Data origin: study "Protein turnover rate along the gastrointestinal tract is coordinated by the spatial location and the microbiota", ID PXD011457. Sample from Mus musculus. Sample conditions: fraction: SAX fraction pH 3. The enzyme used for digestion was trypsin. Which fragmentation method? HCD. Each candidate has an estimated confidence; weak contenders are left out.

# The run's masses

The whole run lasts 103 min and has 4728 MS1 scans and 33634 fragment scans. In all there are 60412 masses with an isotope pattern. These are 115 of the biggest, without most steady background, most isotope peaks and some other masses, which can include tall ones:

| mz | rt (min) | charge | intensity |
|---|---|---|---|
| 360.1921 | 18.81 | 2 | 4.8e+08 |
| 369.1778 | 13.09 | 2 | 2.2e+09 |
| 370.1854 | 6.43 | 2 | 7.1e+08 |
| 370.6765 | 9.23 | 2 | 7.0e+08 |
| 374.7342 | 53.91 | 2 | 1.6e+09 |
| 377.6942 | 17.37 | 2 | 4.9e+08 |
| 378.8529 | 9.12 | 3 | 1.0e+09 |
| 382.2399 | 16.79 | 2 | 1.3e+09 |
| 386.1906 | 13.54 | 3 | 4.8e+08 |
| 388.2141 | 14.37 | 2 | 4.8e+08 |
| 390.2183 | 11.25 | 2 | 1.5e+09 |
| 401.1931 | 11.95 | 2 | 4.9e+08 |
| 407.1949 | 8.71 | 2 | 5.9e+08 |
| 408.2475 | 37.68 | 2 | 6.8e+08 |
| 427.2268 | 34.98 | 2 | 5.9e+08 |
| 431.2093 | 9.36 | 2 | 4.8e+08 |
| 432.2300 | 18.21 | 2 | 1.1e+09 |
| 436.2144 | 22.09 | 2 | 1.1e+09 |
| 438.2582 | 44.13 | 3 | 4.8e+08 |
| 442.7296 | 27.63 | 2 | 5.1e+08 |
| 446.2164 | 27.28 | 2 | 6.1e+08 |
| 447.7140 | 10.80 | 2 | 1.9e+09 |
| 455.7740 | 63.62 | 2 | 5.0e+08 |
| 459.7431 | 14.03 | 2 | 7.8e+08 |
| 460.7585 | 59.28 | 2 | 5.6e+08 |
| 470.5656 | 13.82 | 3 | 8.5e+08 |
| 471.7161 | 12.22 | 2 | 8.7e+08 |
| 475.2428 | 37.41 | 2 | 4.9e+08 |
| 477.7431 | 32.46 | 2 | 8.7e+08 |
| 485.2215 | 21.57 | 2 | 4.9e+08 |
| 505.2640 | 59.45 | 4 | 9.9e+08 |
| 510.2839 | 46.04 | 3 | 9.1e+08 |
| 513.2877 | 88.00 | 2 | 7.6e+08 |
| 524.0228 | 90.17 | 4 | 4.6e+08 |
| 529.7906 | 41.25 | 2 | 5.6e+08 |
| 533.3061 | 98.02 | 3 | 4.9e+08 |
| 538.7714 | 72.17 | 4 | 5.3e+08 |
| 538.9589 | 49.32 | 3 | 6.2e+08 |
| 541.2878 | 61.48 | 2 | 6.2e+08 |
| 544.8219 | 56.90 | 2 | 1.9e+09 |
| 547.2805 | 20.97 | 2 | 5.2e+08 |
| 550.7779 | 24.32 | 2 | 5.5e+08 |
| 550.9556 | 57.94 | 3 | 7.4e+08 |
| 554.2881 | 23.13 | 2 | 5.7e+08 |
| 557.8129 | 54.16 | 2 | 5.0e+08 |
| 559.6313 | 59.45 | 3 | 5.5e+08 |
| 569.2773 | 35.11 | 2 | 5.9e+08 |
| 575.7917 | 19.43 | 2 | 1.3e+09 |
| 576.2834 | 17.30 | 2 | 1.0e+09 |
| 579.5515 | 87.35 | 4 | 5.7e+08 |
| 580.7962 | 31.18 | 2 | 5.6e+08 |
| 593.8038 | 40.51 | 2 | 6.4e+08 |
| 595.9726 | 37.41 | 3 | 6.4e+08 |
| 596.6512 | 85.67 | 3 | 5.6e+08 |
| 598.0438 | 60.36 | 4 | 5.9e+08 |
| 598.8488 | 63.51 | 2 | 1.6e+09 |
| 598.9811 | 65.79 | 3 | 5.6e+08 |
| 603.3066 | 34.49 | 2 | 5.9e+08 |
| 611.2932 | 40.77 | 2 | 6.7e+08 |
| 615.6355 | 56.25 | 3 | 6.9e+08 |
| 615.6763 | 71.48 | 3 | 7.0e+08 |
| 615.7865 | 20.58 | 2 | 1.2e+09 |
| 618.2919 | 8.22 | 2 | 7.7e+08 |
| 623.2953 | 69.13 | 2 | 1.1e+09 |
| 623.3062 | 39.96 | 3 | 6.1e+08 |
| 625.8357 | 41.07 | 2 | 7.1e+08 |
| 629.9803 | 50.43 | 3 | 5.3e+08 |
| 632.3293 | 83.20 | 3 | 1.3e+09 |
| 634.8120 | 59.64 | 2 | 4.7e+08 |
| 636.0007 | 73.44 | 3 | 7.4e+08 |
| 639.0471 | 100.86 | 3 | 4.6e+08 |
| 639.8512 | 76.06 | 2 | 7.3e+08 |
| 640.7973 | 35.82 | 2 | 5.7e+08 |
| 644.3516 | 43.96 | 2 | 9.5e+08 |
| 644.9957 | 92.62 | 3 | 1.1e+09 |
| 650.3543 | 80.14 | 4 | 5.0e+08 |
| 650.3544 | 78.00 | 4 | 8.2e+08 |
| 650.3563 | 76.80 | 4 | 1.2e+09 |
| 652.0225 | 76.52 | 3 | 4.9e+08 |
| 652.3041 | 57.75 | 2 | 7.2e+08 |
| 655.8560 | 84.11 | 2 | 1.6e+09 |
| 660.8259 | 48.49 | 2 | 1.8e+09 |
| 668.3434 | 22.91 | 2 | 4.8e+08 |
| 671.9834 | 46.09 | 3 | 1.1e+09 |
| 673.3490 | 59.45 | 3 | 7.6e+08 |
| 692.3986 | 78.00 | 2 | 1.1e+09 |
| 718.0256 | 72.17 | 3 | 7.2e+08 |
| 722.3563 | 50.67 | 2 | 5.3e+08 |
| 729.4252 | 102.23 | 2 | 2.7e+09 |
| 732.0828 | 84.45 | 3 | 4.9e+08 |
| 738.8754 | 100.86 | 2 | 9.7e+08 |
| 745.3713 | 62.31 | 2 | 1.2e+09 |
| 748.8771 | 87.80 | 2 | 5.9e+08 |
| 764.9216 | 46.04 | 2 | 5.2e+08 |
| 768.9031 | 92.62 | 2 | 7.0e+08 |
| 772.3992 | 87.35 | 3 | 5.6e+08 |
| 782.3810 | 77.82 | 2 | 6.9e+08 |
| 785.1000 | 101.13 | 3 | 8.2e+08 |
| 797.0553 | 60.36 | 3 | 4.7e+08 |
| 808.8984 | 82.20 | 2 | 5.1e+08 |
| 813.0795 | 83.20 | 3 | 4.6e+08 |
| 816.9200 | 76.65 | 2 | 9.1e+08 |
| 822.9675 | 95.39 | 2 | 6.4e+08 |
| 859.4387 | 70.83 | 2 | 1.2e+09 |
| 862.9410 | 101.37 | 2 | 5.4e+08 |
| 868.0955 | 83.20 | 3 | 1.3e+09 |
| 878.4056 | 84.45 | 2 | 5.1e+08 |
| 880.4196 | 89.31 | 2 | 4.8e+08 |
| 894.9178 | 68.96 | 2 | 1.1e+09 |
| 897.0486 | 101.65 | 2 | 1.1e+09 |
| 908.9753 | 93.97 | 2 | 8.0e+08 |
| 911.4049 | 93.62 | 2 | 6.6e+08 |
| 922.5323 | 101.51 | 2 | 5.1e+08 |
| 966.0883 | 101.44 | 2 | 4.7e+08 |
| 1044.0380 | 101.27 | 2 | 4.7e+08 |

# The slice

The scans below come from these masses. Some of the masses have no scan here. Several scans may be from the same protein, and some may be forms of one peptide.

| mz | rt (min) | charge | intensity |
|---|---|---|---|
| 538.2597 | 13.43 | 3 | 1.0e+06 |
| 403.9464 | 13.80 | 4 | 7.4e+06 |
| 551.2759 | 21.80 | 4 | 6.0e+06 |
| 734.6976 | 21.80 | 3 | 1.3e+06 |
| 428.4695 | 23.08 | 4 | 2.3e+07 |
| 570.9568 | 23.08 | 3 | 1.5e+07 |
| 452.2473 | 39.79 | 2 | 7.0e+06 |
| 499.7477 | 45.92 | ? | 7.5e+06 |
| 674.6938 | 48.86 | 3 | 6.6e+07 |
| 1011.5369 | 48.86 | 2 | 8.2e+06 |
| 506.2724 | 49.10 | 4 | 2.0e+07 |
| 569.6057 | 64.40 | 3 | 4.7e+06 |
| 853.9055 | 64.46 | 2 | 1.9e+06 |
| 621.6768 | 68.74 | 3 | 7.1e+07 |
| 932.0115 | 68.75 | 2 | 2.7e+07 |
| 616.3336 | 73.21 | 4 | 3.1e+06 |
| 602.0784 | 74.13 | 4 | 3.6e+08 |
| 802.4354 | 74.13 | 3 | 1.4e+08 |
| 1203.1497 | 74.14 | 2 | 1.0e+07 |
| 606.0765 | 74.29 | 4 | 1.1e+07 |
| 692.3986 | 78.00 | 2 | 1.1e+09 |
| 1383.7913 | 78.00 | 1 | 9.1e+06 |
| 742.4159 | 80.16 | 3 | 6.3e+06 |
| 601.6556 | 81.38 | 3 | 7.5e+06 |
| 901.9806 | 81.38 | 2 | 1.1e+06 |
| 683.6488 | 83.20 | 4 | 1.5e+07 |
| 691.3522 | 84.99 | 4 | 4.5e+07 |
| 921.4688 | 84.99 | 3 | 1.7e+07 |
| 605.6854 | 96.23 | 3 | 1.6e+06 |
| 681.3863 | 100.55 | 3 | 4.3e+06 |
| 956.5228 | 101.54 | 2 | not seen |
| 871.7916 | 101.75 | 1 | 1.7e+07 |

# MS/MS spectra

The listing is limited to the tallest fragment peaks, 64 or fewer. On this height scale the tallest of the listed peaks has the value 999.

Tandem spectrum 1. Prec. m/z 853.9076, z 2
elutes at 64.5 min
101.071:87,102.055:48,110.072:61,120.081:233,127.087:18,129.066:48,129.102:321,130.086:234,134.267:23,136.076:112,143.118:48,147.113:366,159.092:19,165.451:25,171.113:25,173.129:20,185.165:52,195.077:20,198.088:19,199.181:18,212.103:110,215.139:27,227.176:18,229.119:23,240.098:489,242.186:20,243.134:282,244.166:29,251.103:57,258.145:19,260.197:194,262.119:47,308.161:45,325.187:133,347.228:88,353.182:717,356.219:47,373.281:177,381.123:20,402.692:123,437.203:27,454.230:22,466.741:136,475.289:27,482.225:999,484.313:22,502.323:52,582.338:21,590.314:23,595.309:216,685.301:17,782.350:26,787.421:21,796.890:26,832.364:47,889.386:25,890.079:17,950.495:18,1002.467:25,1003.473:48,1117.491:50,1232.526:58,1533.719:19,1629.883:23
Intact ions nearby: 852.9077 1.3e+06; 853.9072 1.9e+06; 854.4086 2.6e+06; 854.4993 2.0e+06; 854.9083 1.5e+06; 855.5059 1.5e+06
Interpretation: DYRSYFGLDDQSIK, probability 0.99
From: GTP-binding protein (Ifi47, Q61635)
Assigned peaks:
Q immonium 101.071
F immonium 120.081
y1-H2O 129.102
y1-NH3 130.086
Y immonium 136.076
y1 147.113
y2-H2O 242.186
a2 251.103
y2 260.197
y3 347.228
y4 475.289
y5 590.314
b5 685.301
b6 832.364
b7 889.386
b8 1002.467
b9 1117.491
b10 1232.526

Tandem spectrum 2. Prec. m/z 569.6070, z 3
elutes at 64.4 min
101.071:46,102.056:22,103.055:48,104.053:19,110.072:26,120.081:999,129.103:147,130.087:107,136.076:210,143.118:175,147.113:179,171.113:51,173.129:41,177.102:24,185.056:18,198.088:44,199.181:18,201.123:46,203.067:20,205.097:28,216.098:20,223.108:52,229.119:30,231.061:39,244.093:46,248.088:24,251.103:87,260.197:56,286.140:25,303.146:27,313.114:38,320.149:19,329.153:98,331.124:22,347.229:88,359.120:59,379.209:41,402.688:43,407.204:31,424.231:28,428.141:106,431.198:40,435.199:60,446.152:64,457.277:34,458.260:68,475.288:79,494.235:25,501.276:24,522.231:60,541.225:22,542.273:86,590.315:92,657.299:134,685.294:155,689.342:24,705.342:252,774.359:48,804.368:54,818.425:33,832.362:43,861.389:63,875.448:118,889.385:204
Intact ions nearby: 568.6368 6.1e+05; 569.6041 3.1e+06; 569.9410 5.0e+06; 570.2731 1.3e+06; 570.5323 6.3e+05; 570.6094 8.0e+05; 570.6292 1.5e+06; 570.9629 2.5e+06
Same neutral mass as scan 1, in a different charge state and at about the same time. The peaks in common include that scan's b5, b6, b7, y1, y2, y3, y4 and y5.
Interpretation: DYRSYFGLDDQSIK, probability 0.99
From: GTP-binding protein (Ifi47, Q61635)
Assigned peaks:
Q immonium 101.071
F immonium 120.081
y1-H2O 129.103
y1-NH3 130.087
Y immonium 136.076
internal GL-CO 143.118
y1 147.113
internal GL 171.113
internal SI-CO 173.129
internal FG-CO 177.102
internal QS-H2O 198.088
internal SI 201.123
internal DD-CO 203.067
internal FG 205.097
internal QS 216.098
internal LD 229.119
internal DD 231.061
internal DQ 244.093
a2 251.103
y2 260.197
internal GLD 286.140
internal DQS-H2O 313.114
internal DQS 331.124
y3 347.229
internal DDQ 359.120
a3 407.204
b3 435.199
internal DDQS 446.152
y4-H2O 457.277
y4-NH3 458.260
y4 475.288
a4 494.235
b4 522.231
y5 590.315
a5 657.299
b5 685.294
y6 705.342
a6 804.368
y7 818.425
b6 832.362
a7 861.389
y8 875.448
b7 889.385

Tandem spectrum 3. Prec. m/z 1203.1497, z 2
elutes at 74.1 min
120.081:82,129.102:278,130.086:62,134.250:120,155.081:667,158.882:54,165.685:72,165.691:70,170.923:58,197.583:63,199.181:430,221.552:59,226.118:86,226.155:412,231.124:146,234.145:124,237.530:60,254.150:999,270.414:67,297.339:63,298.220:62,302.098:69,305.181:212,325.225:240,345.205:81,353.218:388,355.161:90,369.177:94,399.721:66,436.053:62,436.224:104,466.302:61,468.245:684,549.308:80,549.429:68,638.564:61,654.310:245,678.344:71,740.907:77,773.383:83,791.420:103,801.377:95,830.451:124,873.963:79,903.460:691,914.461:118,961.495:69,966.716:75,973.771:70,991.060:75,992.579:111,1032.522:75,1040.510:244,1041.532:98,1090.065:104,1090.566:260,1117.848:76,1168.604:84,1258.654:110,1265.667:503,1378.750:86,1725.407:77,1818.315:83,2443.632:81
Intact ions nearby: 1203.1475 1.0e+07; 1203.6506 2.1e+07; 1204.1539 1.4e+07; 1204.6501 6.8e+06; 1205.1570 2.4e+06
Interpretation: IIPGVVDGEFLPKHPQELMASK, probability 0.99
From: Pyrethroid hydrolase Ces2e (Ces2e, Q8BK48)
Assigned peaks:
F immonium 120.081
y1-H2O 129.102
y1-NH3 130.086
a2 199.181
y2 234.145
internal PGV 254.150
internal DGE 302.098
y3 305.181
internal PGVV 353.218
internal PQE 355.161
y4 436.224
internal PQEL 468.245
y5 549.308
y6 678.344
y8 903.460
y19-H2O 2+ 1032.522
y9 1040.510
y19 2+ 1041.532
y20 2+ 1090.065
y20 2+ isotope 1090.566
y10 1168.604
y11 1265.667
y12 1378.750

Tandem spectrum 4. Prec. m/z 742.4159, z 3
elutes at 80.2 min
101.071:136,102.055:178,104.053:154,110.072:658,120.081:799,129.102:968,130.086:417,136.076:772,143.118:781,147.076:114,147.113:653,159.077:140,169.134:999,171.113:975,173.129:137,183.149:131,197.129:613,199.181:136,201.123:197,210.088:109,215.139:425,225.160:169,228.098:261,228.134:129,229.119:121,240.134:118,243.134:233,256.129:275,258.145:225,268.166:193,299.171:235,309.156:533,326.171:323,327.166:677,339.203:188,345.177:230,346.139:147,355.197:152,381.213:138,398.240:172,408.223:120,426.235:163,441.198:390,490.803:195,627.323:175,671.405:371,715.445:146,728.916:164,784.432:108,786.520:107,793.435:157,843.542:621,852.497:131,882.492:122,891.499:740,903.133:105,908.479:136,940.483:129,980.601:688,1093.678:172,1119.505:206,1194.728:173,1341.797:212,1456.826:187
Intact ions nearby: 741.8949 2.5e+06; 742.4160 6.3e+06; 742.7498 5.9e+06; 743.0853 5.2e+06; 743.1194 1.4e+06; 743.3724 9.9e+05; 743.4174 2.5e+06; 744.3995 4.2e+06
Interpretation: VASSVPVEN[+0.9840]FTIHGGLSRILK, probability 0.99
From: 2-oxoglutarate dehydrogenase complex component E1 (Ogdh, Q60597)
Assigned peaks:
E immonium 102.055
H immonium 110.072
F immonium 120.081
y1-H2O 129.102
y1-NH3 130.086
a2 143.118
y1 147.113
internal AS 159.077
internal VP-CO 169.134
b2 171.113
internal LS-CO 173.129
internal VP 197.129
internal LS 201.123
internal TI 215.139
internal GGL 228.134
internal VE 229.119
b3-H2O 240.134
b3 258.145
internal PVE 326.171
b4-H2O 327.166
b4 345.177
b5-H2O 426.235
internal PVEN[+0.9840] 441.198
y9 2+ 490.803
y12 2+ 671.405
y13 2+ 728.916
y14-H2O 2+ 784.432
y7 786.520
y14 2+ 793.435
y8 843.542
y16-H2O 2+ 882.492
y16 2+ 891.499
y9 980.601
y10 1093.678
y11 1194.728
y12 1341.797
y13 1456.826

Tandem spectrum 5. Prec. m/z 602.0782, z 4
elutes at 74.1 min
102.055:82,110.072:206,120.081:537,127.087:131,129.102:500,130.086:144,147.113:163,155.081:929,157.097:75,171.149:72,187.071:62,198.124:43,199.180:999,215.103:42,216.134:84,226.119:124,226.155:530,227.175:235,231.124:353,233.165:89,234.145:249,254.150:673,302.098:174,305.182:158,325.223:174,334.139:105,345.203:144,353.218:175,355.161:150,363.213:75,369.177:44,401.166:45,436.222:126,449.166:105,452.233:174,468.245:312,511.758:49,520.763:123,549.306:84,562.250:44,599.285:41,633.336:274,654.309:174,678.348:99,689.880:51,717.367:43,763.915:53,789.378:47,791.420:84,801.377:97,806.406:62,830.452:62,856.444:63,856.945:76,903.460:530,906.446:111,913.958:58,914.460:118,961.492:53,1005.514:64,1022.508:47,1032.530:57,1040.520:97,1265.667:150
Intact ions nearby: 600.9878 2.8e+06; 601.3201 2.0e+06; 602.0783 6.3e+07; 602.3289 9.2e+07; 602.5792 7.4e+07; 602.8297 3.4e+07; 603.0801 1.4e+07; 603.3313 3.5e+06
The same neutral mass as scan 3, at another charge and at about the same time. Recurring here: that scan's y2, y3, y4, y5, y6, y8, y9 and y11.
Interpretation: IIPGVVDGEFLPKHPQELMASK, probability 0.99
From: Pyrethroid hydrolase Ces2e (Ces2e, Q8BK48)
Assigned peaks:
E immonium 102.055
H immonium 110.072
F immonium 120.081
internal PG-CO 127.087
y1-H2O 129.102
y1-NH3 130.086
y1 147.113
internal PG 155.081
internal GV 157.097
internal GE 187.071
internal PQ-CO 198.124
a2 199.180
internal VD 215.103
y2-H2O 216.134
internal PQ 226.119
internal PK 226.155
b2 227.175
y2 234.145
internal PGV 254.150
internal DGE 302.098
y3 305.182
internal GEF 334.139
internal PGVV 353.218
internal PQE 355.161
internal PKH 363.213
internal VDGE 401.166
y4 436.222
internal DGEF 449.166
y8 2+ 452.233
internal PQEL 468.245
y9-H2O 2+ 511.758
y9 2+ 520.763
y5 549.306
internal PQELM 599.285
y11 2+ 633.336
y6 678.348
y12 2+ 689.880
internal PKHPQE 717.367
y7-NH3 789.378
y7 806.406
y15 2+ 856.444
y15 2+ isotope 856.945
y8 903.460
y16 2+ 913.958
y16 2+ isotope 914.460
y9-H2O 1022.508
y19-H2O 2+ 1032.530
y9 1040.520
y11 1265.667

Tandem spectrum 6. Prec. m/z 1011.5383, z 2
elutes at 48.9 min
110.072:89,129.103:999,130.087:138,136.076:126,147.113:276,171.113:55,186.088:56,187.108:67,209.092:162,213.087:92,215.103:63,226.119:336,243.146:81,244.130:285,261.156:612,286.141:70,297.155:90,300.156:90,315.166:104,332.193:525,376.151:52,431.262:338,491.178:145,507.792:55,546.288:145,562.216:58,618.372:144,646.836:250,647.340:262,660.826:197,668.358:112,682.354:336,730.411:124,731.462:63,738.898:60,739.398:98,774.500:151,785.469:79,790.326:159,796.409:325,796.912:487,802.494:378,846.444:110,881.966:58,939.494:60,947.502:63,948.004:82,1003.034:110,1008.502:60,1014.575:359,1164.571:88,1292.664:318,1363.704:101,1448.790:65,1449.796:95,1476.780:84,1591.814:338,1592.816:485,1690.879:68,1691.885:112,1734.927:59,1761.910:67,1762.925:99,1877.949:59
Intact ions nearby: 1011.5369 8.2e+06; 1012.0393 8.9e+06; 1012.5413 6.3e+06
Interpretation: KAYVRLAPDYDALDVANK, probability 0.99
From: Large ribosomal subunit protein uL23 (Rpl23a, P62751)
Assigned peaks:
y1-H2O 129.103
y1-NH3 130.087
Y immonium 136.076
y1 147.113
internal VA 171.113
internal AN 186.088
internal DV-CO 187.108
internal PD 213.087
internal DV 215.103
y2-H2O 243.146
y2-NH3 244.130
y2 261.156
internal DVA 286.141
internal DAL 300.156
y3-NH3 315.166
y3 332.193
internal PDY 376.151
y4 431.262
internal PDYD 491.178
b9 2+ 507.792
y5 546.288
internal PDYDA 562.216
b5 618.372
b11 2+ 646.836
b11 2+ isotope 647.340
b12 2+ 682.354
y7 730.411
b6 731.462
b13 2+ 738.898
b13 2+ isotope 739.398
a7 774.500
b7-NH3 785.469
b14 2+ 796.409
b14 2+ isotope 796.912
b7 802.494
parent-NH3 2+ 1003.034
y9 1008.502
b9 1014.575
b11 1292.664
b12 1363.704
a13 1448.790
a13 isotope 1449.796
b13 1476.780
b14 1591.814
b14 isotope 1592.816
b15 1690.879
b15 isotope 1691.885
b16 1761.910
b16 isotope 1762.925

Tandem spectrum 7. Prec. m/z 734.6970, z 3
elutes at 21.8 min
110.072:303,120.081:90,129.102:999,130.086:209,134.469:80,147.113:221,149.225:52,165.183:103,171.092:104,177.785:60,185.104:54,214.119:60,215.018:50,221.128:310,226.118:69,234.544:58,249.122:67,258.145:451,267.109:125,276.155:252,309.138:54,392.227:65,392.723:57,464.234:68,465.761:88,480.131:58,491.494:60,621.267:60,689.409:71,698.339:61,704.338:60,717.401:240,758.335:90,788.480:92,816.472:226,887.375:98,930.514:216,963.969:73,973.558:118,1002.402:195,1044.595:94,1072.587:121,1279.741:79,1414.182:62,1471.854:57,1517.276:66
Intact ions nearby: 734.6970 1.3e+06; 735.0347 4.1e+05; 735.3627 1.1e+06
Interpretation: TFVRGGVVNAAKDEHETDEK, probability 0.99
From: U2 snRNP-associated SURP motif-containing protein (U2surp, Q6NV83)
Assigned peaks:
H immonium 110.072
F immonium 120.081
y1-H2O 129.102
y1-NH3 130.086
y1 147.113
internal VN 214.119
a2 221.128
b2 249.122
y2-H2O 258.145
internal EH 267.109
y2 276.155
b9 2+ 465.761
y5 621.267
a7 689.409
b7 717.401
y6 758.335
a8 788.480
b8 816.472
y7 887.375
b9 930.514
b18 2+ 963.969
y8 1002.402
a11 1044.595
b11 1072.587

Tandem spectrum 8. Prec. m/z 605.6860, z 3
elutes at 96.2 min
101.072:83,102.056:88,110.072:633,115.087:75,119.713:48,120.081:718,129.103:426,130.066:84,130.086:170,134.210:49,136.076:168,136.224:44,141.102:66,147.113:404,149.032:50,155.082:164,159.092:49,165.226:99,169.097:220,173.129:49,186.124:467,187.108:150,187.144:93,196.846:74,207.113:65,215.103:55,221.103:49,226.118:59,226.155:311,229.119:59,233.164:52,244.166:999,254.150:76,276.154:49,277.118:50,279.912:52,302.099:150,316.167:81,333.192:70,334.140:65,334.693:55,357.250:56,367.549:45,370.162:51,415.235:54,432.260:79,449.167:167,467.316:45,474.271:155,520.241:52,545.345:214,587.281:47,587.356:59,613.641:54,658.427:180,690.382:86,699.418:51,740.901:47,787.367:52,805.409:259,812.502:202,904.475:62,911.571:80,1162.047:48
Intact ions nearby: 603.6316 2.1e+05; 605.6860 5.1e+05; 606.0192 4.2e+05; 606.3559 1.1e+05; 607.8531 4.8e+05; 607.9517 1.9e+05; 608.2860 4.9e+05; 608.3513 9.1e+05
Interpretation: [+57.0215]-VFKIIPGVVDGEFLPK, probability 0.65; alternatively VFK[+57.0215]IIPGVVDGEFLPK, probability 0.05
From: Pyrethroid hydrolase Ces2e (Ces2e, Q8BK48), if the peptide is right
Assigned peaks for the first candidate:
E immonium 102.056
F immonium 120.081
a1 129.103
y1-NH3 130.086
y1 147.113
internal PG 155.082
internal VD-CO 187.108
internal VD 215.103
y2-H2O 226.155
y2 244.166
internal PGV 254.150
internal EF 277.118
internal DGE 302.099
internal GEF 334.140
y3 357.250
b3-NH3 415.235
b3 432.260
internal DGEF 449.167
b4 545.345
b5 658.427
y6 690.382
y7 805.409
b7 812.502
y8 904.475
b8 911.571

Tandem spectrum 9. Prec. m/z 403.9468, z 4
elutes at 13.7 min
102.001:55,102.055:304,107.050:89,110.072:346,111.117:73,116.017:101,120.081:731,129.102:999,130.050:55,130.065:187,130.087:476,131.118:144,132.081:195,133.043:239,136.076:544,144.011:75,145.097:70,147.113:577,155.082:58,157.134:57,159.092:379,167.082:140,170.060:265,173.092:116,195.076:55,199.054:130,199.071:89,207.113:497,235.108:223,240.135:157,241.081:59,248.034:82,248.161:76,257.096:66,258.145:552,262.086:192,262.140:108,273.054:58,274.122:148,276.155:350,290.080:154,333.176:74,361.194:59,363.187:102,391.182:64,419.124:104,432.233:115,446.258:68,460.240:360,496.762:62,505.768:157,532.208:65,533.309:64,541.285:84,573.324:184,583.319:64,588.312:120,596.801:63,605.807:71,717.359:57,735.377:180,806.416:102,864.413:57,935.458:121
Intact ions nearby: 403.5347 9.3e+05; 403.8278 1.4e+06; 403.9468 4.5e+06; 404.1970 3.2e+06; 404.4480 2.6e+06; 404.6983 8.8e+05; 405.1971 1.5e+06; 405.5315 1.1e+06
Interpretation: IC[+57.0215]EEAFTRSKDEK, probability 0.99
From: 2-oxoglutarate dehydrogenase complex component E1 (Ogdh, Q60597)
Assigned peaks:
E immonium 102.055
F immonium 120.081
y1-H2O 129.102
y1-NH3 130.087
C(cam) immonium 133.043
y1 147.113
y2-H2O 258.145
b2 274.122
y2 276.155
y9 3+ 361.194
y3 391.182
internal C[+57.0215]EE 419.124
y7 2+ 432.233
y8-H2O 2+ 496.762
y8 2+ 505.768
b4 532.208
y9 2+ 541.285
y10-H2O 2+ 596.801
y10 2+ 605.807

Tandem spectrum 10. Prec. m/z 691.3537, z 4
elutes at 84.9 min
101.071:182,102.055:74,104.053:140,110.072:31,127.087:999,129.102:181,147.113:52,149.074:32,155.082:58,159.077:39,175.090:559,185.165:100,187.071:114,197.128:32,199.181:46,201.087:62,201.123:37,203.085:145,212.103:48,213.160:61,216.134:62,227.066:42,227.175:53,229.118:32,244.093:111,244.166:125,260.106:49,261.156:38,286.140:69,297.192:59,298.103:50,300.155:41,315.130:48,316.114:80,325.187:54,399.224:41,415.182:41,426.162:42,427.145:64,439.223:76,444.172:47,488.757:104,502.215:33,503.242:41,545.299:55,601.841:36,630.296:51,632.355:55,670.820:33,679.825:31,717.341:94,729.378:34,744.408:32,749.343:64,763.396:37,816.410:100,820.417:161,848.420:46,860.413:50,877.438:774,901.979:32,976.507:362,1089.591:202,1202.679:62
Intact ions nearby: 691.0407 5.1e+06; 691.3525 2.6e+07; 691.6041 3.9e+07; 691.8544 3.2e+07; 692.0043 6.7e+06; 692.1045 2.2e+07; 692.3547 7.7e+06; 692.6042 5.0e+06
Interpretation: AMQDAEVSKSDIGEVILVGGMTRMPK, probability 0.90
From: Stress-70 protein, mitochondrial (Hspa9, P38647)
Assigned peaks:
Q immonium 101.071
E immonium 102.055
M immonium 104.053
y1-H2O 129.102
y1 147.113
internal DA-CO 159.077
a2 175.090
internal VI-CO 185.165
internal DA 187.071
internal IL-CO 199.181
internal AE 201.087
internal EV-CO 201.123
b2 203.085
internal VI 213.160
internal SK 216.134
internal IL 227.175
internal EV 229.118
internal QD 244.093
y2 244.166
internal MQ 260.106
internal DIG 286.140
internal DAE-H2O 298.103
internal AEV 300.155
internal QDA 315.130
internal DAE 316.114
internal IGEV 399.224
internal DAEV 415.182
y8 2+ 439.223
internal QDAE 444.172
y9 2+ 488.757
y10 2+ 545.299
y11 2+ 601.841
y5 632.355
y14 2+ 744.408
y6 763.396
y7 820.417
y8-NH3 860.413
y8 877.438
y17 2+ 901.979
y9 976.507
y10 1089.591
y11 1202.679

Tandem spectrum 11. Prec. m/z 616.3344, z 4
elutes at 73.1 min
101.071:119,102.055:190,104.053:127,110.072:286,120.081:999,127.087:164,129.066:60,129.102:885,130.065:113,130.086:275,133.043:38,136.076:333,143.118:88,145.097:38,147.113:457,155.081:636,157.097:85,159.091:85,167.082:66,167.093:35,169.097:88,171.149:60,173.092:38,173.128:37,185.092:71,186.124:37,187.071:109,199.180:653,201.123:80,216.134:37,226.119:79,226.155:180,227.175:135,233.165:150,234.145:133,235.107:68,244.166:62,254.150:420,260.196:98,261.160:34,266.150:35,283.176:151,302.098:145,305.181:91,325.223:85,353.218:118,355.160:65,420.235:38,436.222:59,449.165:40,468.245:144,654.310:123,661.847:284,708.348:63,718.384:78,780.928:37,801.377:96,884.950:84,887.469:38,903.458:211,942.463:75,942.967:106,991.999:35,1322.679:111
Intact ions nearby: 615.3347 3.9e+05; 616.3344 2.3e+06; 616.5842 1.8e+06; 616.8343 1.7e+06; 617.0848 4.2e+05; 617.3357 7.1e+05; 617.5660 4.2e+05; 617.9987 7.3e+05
Compared with scan 3, the neutral mass is about 57.02 Da heavier. Shared peaks include scan 3's y2, y3, y4 and y8. Shifted by that mass: that scan's y11 to 1322.679.
Interpretation: IIPGVVDGEFLPKH[+57.0215]PQELMASK, probability 0.50; alternatively IIPGVVDGEFLPK[+57.0215]HPQELMASK, probability 0.25
From: Pyrethroid hydrolase Ces2e (Ces2e, Q8BK48), if the peptide is right
Assigned peaks for the first candidate:
Q immonium 101.071
E immonium 102.055
M immonium 104.053
H immonium 110.072
F immonium 120.081
internal PG-CO 127.087
y1-H2O 129.102
y1-NH3 130.086
y1 147.113
internal PG 155.081
internal GV 157.097
internal GE 187.071
a2 199.180
y2-H2O 216.134
internal PQ 226.119
internal PK 226.155
b2 227.175
internal FL-CO 233.165
y2 234.145
internal PGV 254.150
internal FL 261.160
y5-H2O 2+ 266.150
internal DGE 302.098
y3 305.181
internal PGVV 353.218
internal PQE 355.160
internal PKH[+57.0215] 420.235
y4 436.222
internal DGEF 449.165
internal PQEL 468.245
y11 2+ 661.847
y12 2+ 718.384
y15 2+ 884.950
y8 903.458
y16 2+ 942.463
y16 2+ isotope 942.967
y17 2+ 991.999
y11 1322.679

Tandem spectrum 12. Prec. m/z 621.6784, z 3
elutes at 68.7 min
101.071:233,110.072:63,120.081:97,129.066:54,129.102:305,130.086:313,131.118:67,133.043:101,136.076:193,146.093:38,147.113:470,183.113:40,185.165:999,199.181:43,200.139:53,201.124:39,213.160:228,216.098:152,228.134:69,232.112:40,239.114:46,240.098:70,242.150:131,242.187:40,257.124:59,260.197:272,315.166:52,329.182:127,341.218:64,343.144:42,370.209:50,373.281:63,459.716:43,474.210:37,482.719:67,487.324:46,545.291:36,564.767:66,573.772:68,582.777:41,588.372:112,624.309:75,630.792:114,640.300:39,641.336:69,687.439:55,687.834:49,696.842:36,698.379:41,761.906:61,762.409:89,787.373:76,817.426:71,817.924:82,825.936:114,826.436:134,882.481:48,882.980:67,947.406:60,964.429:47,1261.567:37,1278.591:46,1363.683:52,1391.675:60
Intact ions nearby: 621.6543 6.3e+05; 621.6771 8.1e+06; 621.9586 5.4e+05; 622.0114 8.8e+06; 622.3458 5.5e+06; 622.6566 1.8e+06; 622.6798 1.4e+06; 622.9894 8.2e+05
Interpretation: VLQQIRDYC[+57.0215]VTNLIK, probability 0.99
From: GTP-binding protein (Ifi47, Q61635)
Assigned peaks:
Q immonium 101.071
y1-H2O 129.102
y1-NH3 130.086
C(cam) immonium 133.043
Y immonium 136.076
y1 147.113
internal VT-H2O 183.113
a2 185.165
internal NL-CO 200.139
internal VT 201.124
b2 213.160
internal TN 216.098
internal NL 228.134
internal LQ 242.150
y2-H2O 242.187
internal QQ 257.124
y2 260.197
internal VTN 315.166
internal TNL 329.182
b3 341.218
internal LQQ 370.209
y3 373.281
y4 487.324
y5 588.372
y10 2+ 641.336
y6 687.439
y12 2+ 761.906
y12 2+ isotope 762.409
y13-NH3 2+ 817.426
y13-NH3 2+ isotope 817.924
y13 2+ 825.936
y13 2+ isotope 826.436
y14 2+ 882.481
y14 2+ isotope 882.980

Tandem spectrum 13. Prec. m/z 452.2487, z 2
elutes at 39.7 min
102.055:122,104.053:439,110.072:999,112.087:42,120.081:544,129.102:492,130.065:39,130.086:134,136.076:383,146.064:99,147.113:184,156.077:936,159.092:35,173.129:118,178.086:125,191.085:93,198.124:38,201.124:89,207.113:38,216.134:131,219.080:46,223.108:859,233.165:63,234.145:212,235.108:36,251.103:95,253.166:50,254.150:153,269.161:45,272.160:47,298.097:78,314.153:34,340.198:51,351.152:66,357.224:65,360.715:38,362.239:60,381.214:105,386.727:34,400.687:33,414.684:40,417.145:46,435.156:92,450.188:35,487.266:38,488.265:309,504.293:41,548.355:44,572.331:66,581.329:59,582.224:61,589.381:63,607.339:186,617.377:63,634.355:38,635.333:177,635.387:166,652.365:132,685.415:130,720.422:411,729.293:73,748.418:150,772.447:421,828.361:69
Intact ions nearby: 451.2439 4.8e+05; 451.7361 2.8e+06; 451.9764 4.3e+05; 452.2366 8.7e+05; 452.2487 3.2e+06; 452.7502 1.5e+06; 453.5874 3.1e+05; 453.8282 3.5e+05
Interpretation: MSIRFLH, probability 0.99
From: Calcineurin B homologous protein 1 (Chp1, P61022)
Assigned peaks:
M immonium 104.053
H immonium 110.072
R-NH3 immonium 112.087
F immonium 120.081
y1 156.077
internal SI-CO 173.129
a2 191.085
internal SI 201.124
b2 219.080
y2 269.161
b3-H2O 314.153
internal SIR 357.224
y6 2+ 386.727
b4 488.265
internal SIRF 504.293
y4 572.331
a5 607.339
b5 635.333
y5 685.415
a6 720.422
b6 748.418
y6 772.447

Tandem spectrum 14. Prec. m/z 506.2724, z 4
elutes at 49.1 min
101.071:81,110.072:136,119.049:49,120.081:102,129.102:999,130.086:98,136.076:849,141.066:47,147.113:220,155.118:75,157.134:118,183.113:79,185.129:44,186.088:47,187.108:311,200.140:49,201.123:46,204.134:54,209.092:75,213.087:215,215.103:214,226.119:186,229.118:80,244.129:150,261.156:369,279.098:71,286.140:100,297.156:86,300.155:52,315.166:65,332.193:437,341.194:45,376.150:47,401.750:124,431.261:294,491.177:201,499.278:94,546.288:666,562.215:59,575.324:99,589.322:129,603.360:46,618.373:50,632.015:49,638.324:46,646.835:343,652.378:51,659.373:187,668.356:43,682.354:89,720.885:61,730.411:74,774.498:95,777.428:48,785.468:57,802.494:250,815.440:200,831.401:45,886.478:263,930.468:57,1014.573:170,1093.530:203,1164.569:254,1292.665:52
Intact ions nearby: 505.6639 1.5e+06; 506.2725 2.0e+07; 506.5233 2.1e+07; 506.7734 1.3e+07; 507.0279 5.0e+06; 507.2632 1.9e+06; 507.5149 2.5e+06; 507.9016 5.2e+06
Same neutral mass as scan 6, at another charge and at about the same time. Shared peaks include scan 6's b11 2+, b12 2+, y1, y2, y3, y4, y5 and y7.
Interpretation: KAYVRLAPDYDALDVANK, probability 0.99
From: Large ribosomal subunit protein uL23 (Rpl23a, P62751)
Assigned peaks:
y1-H2O 129.102
y1-NH3 130.086
Y immonium 136.076
y1 147.113
internal LA-CO 157.134
b2-NH3 183.113
internal LA 185.129
internal AN 186.088
internal DV-CO 187.108
b2 200.140
internal LD-CO 201.123
internal PD 213.087
internal DV 215.103
internal LD 229.118
y2-NH3 244.129
y2 261.156
internal DY 279.098
internal DVA 286.140
internal DAL 300.155
y3-NH3 315.166
y3 332.193
internal PDY 376.150
b7 2+ 401.750
y4 431.261
internal PDYD 491.177
b9-NH3 2+ 499.278
y5 546.288
internal PDYDA 562.215
b10 2+ 589.322
b5 618.373
b11-NH3 2+ 638.324
b11 2+ 646.835
y6 659.373
b12 2+ 682.354
y7 730.411
a7 774.498
b7-NH3 785.468
b7 802.494
b9 1014.573
b11 1292.665

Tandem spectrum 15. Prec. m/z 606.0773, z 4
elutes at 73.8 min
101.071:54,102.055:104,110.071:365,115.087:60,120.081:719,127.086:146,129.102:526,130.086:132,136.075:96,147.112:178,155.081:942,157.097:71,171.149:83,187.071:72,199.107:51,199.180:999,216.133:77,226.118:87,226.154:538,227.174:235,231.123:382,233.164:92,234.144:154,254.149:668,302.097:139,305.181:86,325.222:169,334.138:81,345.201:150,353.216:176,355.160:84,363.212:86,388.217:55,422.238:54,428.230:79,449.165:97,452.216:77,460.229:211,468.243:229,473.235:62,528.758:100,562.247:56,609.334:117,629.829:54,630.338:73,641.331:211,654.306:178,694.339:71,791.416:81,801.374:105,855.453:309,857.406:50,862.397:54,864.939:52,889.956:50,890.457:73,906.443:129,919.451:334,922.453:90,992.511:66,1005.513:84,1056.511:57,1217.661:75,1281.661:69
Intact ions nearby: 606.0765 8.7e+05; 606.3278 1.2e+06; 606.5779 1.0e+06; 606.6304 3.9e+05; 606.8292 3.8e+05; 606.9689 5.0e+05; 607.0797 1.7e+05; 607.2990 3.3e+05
Relative to scan 3, the neutral mass is about 16.00 Da heavier. Recurring here: scan 3's y2 and y3. Shifted by that mass: scan 3's y4 to 452.216, y6 to 694.339, y8 to 919.451, y9 to 1056.511, y11 to 1281.661.
Interpretation: IIPGVVDGEFLPKHPQELM[+15.9949]ASK, probability 0.90
From: Pyrethroid hydrolase Ces2e (Ces2e, Q8BK48)
Assigned peaks:
Q immonium 101.071
E immonium 102.055
H immonium 110.071
F immonium 120.081
y1-H2O 129.102
y1-NH3 130.086
y1 147.112
a2 199.180
y2-H2O 216.133
b2 227.174
y2 234.144
internal PGV 254.149
internal DGE 302.097
y3 305.181
internal GEF 334.138
internal PGVV 353.216
internal PQE 355.160
internal PKH 363.212
y4-CH4SO 388.217
y8-CH4SO 2+ 428.230
internal DGEF 449.165
y4 452.216
y8 2+ 460.229
internal PQEL 468.243
y9 2+ 528.758
y11-CH4SO 2+ 609.334
y6-CH4SO 630.338
y11 2+ 641.331
y6 694.339
y8-CH4SO 855.453
y8 919.451
y9-CH4SO 992.511
y9 1056.511
y11-CH4SO 1217.661
y11 1281.661

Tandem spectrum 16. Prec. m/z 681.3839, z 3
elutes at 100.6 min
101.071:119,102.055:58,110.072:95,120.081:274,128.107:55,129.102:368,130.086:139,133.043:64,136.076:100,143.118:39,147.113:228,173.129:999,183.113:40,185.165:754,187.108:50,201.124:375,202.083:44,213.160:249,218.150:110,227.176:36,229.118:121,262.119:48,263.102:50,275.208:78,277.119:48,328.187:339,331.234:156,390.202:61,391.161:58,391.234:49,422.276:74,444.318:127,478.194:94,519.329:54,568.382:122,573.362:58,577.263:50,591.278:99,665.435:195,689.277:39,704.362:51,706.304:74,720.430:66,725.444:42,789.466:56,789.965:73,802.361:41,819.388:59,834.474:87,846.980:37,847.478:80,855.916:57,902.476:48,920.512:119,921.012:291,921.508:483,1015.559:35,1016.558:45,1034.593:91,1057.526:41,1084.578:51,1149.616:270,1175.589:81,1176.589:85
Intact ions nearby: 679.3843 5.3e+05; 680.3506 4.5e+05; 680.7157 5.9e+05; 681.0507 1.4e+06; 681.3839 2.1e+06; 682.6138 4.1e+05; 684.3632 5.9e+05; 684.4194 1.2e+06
Interpretation: TVFDEAIRAVLC[+57.0215]PPPVKK as its M+2 isotope, probability 0.90
From: Ras-related C3 botulinum toxin substrate 1 (Rac1, P63001) (or a close relative)
Assigned peaks:
E immonium 102.055
F immonium 120.081
y1-H2O 129.102
y1-NH3 130.086
C(cam) immonium 133.043
y1 147.113
a2 173.129
b2-H2O 183.113
b2 201.124
y2 275.208
internal PPPV 391.234
internal PPVK 422.276
internal PPPVK 519.329
y5 568.382
y6 665.435
y14 2+ 789.466
y14 2+ isotope 789.965
y15 2+ 846.980
y15 2+ isotope 847.478
y16 2+ 920.512
y16 2+ isotope 921.012
y16 2+ 2nd isotope 921.508
b10-H2O 1084.578

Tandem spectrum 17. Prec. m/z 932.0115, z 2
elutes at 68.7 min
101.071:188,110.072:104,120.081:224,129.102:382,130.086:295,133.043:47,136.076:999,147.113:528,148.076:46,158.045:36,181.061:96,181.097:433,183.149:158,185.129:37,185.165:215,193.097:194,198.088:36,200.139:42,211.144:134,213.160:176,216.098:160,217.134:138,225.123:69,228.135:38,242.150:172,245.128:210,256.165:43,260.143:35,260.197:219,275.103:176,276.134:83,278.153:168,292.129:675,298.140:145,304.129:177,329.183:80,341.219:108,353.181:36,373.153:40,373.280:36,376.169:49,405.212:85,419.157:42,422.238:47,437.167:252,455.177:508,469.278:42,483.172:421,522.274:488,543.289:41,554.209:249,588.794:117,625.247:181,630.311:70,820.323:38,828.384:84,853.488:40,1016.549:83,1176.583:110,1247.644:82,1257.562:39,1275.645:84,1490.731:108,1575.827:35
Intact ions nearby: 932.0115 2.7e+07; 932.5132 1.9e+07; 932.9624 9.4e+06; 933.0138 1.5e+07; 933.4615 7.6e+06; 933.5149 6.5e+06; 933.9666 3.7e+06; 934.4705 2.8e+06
Same neutral mass as scan 12, in a different charge state and at about the same time. The peaks in common include that scan's b2, b3, y1, y2 and y3.
Interpretation: VLQQIRDYC[+57.0215]VTNLIK, probability 0.99
From: GTP-binding protein (Ifi47, Q61635)
Assigned peaks:
Q immonium 101.071
y1-H2O 129.102
y1-NH3 130.086
C(cam) immonium 133.043
Y immonium 136.076
y1 147.113
a2 185.165
b2 213.160
y2 260.197
internal TNL 329.183
b3 341.219
y3 373.280
b4 469.278
b9 2+ 588.794
b7 853.488
b8 1016.549
b9 1176.583
b10 1275.645
b12 1490.731

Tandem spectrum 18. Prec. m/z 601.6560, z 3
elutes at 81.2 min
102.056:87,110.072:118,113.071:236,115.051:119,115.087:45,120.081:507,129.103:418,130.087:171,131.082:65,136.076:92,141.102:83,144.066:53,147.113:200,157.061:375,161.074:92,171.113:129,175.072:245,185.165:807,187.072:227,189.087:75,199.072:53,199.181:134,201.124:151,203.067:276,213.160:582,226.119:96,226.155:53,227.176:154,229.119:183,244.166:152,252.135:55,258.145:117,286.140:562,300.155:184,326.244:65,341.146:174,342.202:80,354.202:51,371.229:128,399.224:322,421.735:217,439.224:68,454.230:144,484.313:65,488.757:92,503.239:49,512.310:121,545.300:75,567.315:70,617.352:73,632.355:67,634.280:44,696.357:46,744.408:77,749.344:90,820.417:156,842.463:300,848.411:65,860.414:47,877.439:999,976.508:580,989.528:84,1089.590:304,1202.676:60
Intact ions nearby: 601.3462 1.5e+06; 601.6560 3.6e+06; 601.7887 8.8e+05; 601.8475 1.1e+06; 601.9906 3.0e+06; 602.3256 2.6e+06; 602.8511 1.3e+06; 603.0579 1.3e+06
Relative to scan 10, the neutral mass is about 959.44 Da lighter. Shared peaks include scan 10's y8, y8 2+, y9, y9 2+, y10, y10 2+, y11 and y14 2+.
Interpretation: SDIGEVILVGGMTRMPK, probability 0.99
From: Stress-70 protein, mitochondrial (Hspa9, P38647)
Assigned peaks:
E immonium 102.056
y1-H2O 129.103
y1-NH3 130.087
y1 147.113
a2 175.072
b2 203.067
y2-H2O 226.155
y2 244.166
internal DIG 286.140
internal IGE 300.155
internal VIL 326.244
internal EVI 342.202
internal IGEV 399.224
y8 2+ 439.224
y9 2+ 488.757
y10 2+ 545.300
y5 632.355
b7-H2O 696.357
y14 2+ 744.408
y7 820.417
y8-NH3 860.414
y8 877.439
y9 976.508
y10 1089.590
y11 1202.676

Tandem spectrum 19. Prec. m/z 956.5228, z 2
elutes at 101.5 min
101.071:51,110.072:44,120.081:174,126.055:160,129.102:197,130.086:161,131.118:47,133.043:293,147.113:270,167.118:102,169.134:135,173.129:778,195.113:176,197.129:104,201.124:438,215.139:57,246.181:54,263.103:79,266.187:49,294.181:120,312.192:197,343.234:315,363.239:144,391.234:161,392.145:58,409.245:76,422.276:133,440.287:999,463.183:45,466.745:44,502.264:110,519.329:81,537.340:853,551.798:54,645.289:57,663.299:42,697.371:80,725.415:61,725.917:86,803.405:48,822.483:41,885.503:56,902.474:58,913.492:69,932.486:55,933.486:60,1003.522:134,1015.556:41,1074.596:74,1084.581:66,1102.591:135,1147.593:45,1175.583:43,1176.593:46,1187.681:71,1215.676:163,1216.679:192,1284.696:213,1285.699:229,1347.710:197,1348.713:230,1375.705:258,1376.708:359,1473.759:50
Interpretation: TVFDEAIRAVLC[+57.0215]PPPVK, probability 0.99
From: Ras-related C3 botulinum toxin substrate 1 (Rac1, P63001) (or a close relative)
Assigned peaks:
F immonium 120.081
y1-H2O 129.102
y1-NH3 130.086
C(cam) immonium 133.043
y1 147.113
internal PP-CO 167.118
internal PV-CO 169.134
a2 173.129
internal PP 195.113
internal PV 197.129
b2 201.124
y2 246.181
internal FD 263.103
internal PPV 294.181
y3 343.234
internal PPPV 391.234
internal FDE 392.145
y4-H2O 422.276
y4 440.287
internal FDEA 463.183
b8 2+ 466.745
b9 2+ 502.264
y5 537.340
b10 2+ 551.798
b6-H2O 645.289
b6 663.299
y6 697.371
y13 2+ 725.415
y13 2+ isotope 725.917
b8 932.486
b8 isotope 933.486
b9 1003.522
a10 1074.596
b10-H2O 1084.581
b10 1102.591
a11 1187.681
b11 1215.676
b11 isotope 1216.679
a12 1347.710
a12 isotope 1348.713
b12 1375.705
b12 isotope 1376.708

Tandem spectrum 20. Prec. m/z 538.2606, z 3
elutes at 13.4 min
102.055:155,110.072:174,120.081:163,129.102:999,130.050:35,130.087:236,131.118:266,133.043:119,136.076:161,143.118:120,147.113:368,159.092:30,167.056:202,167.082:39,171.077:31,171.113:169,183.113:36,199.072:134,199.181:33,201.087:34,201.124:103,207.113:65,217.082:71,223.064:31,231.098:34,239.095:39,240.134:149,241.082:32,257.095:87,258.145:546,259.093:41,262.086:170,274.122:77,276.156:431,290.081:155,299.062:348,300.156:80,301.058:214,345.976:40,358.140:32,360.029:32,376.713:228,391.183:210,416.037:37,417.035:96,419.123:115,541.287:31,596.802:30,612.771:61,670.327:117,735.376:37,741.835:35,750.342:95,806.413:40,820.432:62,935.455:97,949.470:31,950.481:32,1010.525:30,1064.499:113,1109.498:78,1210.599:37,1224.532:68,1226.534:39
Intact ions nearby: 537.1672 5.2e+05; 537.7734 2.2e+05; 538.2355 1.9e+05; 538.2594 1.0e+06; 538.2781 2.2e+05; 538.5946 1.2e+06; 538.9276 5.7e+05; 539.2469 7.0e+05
Same neutral mass as scan 9, at another charge and at about the same time. The peaks in common include that scan's b2, y1, y2, y3 and y9 2+.
Interpretation: IC[+57.0215]EEAFTRSKDEK, probability 0.99
From: 2-oxoglutarate dehydrogenase complex component E1 (Ogdh, Q60597)
Assigned peaks:
E immonium 102.055
F immonium 120.081
y1-H2O 129.102
y1-NH3 130.087
C(cam) immonium 133.043
y1 147.113
y2-H2O 258.145
b2 274.122
y2 276.156
y3 391.183
internal C[+57.0215]EE 419.123
y9 2+ 541.287
y10-H2O 2+ 596.802
y11 2+ 670.327
y12-NH3 2+ 741.835
y12 2+ 750.342
y8 1010.525
y10 1210.599

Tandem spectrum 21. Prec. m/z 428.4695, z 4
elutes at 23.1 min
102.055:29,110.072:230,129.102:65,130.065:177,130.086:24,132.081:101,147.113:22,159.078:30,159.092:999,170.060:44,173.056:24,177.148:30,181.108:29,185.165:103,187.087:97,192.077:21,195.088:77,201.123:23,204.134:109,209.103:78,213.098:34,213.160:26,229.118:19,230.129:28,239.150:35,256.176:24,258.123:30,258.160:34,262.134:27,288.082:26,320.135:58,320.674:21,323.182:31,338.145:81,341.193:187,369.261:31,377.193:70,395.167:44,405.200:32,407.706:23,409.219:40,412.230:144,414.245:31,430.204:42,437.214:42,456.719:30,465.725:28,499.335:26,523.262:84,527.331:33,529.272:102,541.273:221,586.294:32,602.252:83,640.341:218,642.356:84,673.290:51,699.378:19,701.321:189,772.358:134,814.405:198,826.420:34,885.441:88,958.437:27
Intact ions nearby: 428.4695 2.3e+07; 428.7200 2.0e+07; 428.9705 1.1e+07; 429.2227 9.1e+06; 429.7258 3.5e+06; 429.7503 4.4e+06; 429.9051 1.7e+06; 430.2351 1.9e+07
Interpretation: IVRASN[+0.9840]GDAWVEAHGK, probability 0.98
From: Stress-70 protein, mitochondrial (Hspa9, P38647)
Assigned peaks:
E immonium 102.055
H immonium 110.072
y1-H2O 129.102
y1-NH3 130.086
y1 147.113
internal AS 159.078
W immonium 159.092
internal N[+0.9840]G 173.056
internal AH-CO 181.108
a2 185.165
internal HG 195.088
internal VE-CO 201.123
y2 204.134
internal AH 209.103
b2 213.160
internal VE 229.118
internal AW-CO 230.129
internal VR 256.176
internal AW 258.123
y5-H2O 2+ 262.134
internal N[+0.9840]GD 288.082
internal EAH-H2O 320.135
y6 2+ 320.674
y3-H2O 323.182
internal EAH 338.145
y3 341.193
b3 369.261
internal EAHG 395.167
y7-NH3 2+ 405.200
b8 2+ 407.706
y4 412.230
internal VRAS 414.245
internal RASN[+0.9840] 430.204
internal VEAH 437.214
a5 499.335
y5-H2O 523.262
b5 527.331
y5 541.273
y6 640.341
b6 642.356
b7 699.378
b8 814.405
y7 826.420
b9 885.441

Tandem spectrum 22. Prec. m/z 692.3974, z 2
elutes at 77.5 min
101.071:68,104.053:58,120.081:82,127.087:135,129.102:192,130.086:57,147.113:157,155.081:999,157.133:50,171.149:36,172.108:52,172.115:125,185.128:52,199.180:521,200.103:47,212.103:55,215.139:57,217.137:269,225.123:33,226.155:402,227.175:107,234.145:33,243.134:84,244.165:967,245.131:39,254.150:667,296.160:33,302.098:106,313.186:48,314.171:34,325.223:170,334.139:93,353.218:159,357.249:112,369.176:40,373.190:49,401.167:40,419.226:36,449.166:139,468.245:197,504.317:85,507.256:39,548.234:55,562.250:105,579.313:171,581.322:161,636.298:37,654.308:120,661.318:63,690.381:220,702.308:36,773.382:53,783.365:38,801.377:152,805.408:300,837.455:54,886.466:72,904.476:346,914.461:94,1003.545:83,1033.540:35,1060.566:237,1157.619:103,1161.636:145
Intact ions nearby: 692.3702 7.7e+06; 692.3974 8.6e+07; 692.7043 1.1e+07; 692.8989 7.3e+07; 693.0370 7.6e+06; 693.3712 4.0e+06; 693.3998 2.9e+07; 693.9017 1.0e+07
Against scan 5, the neutral mass is about 1021.50 Da lighter. The peaks in common include scan 5's b2 and y1. Shifted by that mass: scan 5's y11 to 244.165 (y2 here).
Interpretation: IIPGVVDGEFLPK, probability 0.99
From: Pyrethroid hydrolase Ces2e (Ces2e, Q8BK48)
Assigned peaks:
F immonium 120.081
y1-H2O 129.102
y1-NH3 130.086
y1 147.113
a2 199.180
y2-H2O 226.155
b2 227.175
y2 244.165
internal PGV 254.150
internal DGE 302.098
internal VVD 314.171
internal GEF 334.139
internal PGVV 353.218
y3 357.249
internal VDGE 401.167
internal DGEF 449.166
internal PGVVD 468.245
y4 504.317
y11 2+ 579.313
y6 690.381
y7 805.408
y8-H2O 886.466
y8 904.476
y9 1003.545
y10 1060.566
y11 1157.619

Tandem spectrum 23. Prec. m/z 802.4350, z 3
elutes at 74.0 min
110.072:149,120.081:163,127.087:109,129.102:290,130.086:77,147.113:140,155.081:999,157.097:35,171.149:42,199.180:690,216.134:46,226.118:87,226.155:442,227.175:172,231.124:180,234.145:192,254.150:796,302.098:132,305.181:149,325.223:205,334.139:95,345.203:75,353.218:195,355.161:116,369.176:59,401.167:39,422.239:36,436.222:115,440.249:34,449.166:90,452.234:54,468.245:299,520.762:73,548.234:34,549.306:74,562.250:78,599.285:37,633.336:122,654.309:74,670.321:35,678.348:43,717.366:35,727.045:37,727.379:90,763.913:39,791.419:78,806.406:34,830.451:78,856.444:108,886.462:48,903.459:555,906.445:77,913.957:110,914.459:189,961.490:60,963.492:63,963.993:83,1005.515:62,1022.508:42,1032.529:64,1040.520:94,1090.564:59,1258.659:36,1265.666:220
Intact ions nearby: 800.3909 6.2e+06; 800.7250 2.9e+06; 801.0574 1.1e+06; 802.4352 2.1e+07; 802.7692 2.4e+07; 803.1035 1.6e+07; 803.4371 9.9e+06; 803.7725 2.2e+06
The same neutral mass as scan 5, at another charge and at about the same time. The peaks in common include scan 5's y8, y8 2+, y9, y9 2+, y11, y11 2+, y15 2+ and y16 2+.
Interpretation: IIPGVVDGEFLPKHPQELMASK, probability 0.99
From: Pyrethroid hydrolase Ces2e (Ces2e, Q8BK48)
Assigned peaks:
H immonium 110.072
F immonium 120.081
y1-H2O 129.102
y1-NH3 130.086
y1 147.113
a2 199.180
y2-H2O 216.134
b2 227.175
y2 234.145
internal PGV 254.150
internal DGE 302.098
y3 305.181
internal GEF 334.139
internal PGVV 353.218
internal PQE 355.161
internal VDGE 401.167
y4 436.222
internal DGEF 449.166
y8 2+ 452.234
internal PQEL 468.245
y9 2+ 520.762
y5 549.306
internal PQELM 599.285
y11 2+ 633.336
internal PQELMA 670.321
y6 678.348
internal PKHPQE 717.366
y20 3+ 727.045
y20 3+ isotope 727.379
y7 806.406
y15 2+ 856.444
y8 903.459
y16 2+ 913.957
y16 2+ isotope 914.459
y17 2+ 963.492
y17 2+ isotope 963.993
y9-H2O 1022.508
y19-H2O 2+ 1032.529
y9 1040.520
y11 1265.666

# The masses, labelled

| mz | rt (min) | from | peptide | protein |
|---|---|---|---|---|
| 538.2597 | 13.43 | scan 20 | IC[+57.0215]EEAFTRSKDEK | Ogdh |
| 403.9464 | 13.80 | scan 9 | IC[+57.0215]EEAFTRSKDEK | Ogdh |
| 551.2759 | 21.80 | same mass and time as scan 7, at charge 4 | TFVRGGVVNAAKDEHETDEK | U2surp |
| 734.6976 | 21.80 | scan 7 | TFVRGGVVNAAKDEHETDEK | U2surp |
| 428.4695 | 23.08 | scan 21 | IVRASN[+0.9840]GDAWVEAHGK | Hspa9 |
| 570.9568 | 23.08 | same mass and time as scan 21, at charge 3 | IVRASN[+0.9840]GDAWVEAHGK | Hspa9 |
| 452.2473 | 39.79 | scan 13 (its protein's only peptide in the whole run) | MSIRFLH | Chp1 (rests on one peptide) |
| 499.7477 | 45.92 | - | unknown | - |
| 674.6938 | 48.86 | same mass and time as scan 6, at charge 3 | KAYVRLAPDYDALDVANK | Rpl23a |
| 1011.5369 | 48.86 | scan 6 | KAYVRLAPDYDALDVANK | Rpl23a |
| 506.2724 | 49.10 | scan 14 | KAYVRLAPDYDALDVANK | Rpl23a |
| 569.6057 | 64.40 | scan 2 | DYRSYFGLDDQSIK | Ifi47 |
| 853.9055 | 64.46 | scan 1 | DYRSYFGLDDQSIK | Ifi47 |
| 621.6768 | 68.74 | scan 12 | VLQQIRDYC[+57.0215]VTNLIK | Ifi47 |
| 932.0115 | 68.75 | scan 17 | VLQQIRDYC[+57.0215]VTNLIK | Ifi47 |
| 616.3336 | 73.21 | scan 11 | IIPGVVDGEFLPKH[+57.0215]PQELMASK (uncertain) | Ces2e, if the peptide is right |
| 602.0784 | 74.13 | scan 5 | IIPGVVDGEFLPKHPQELMASK | Ces2e |
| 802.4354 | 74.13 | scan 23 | IIPGVVDGEFLPKHPQELMASK | Ces2e |
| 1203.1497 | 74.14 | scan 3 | IIPGVVDGEFLPKHPQELMASK | Ces2e |
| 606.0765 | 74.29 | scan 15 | IIPGVVDGEFLPKHPQELM[+15.9949]ASK | Ces2e |
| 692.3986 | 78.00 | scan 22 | IIPGVVDGEFLPK | Ces2e |
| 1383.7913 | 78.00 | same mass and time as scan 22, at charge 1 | IIPGVVDGEFLPK | Ces2e |
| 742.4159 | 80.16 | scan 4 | VASSVPVEN[+0.9840]FTIHGGLSRILK | Ogdh |
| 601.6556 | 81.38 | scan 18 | SDIGEVILVGGMTRMPK | Hspa9 |
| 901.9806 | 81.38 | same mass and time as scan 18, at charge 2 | SDIGEVILVGGMTRMPK | Hspa9 |
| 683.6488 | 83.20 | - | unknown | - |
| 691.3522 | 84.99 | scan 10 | AMQDAEVSKSDIGEVILVGGMTRMPK | Hspa9 |
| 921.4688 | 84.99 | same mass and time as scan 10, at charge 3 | AMQDAEVSKSDIGEVILVGGMTRMPK | Hspa9 |
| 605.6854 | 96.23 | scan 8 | [+57.0215]-VFKIIPGVVDGEFLPK (uncertain) | Ces2e, if the peptide is right |
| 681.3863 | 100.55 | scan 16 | TVFDEAIRAVLC[+57.0215]PPPVKK as its M+2 isotope | Rac1 (or a close relative) |
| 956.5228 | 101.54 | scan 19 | TVFDEAIRAVLC[+57.0215]PPPVK | Rac1 (or a close relative) |
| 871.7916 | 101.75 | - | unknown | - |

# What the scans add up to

- Scans 1, 2, 12 and 17: 2 peptides of GTP-binding protein (Ifi47, Q61635). These scans cover residues 210-224 and 320-333 of its 420 residues.
- Scans 3, 5, 15, 22 and 23: 2 peptides of Pyrethroid hydrolase Ces2e (Ces2e, Q8BK48). These scans cover residues 309-330 of its 559 residues. Scans 8 and 11 may belong here too.
- Scans 4, 9 and 20: 2 peptides of 2-oxoglutarate dehydrogenase complex component E1 (Ogdh, Q60597). These scans cover residues 565-577 and 620-640 of its 1023 residues.
- Scans 10, 18 and 21: 3 peptides of Stress-70 protein, mitochondrial (Hspa9, P38647). These scans cover residues 144-159 and 369-394 of its 679 residues.
- Scans 16 and 19: 2 peptides of Ras-related C3 botulinum toxin substrate 1 (Rac1, P63001). These scans cover residues 167-184 of its 192 residues. Each could also come from a close relative.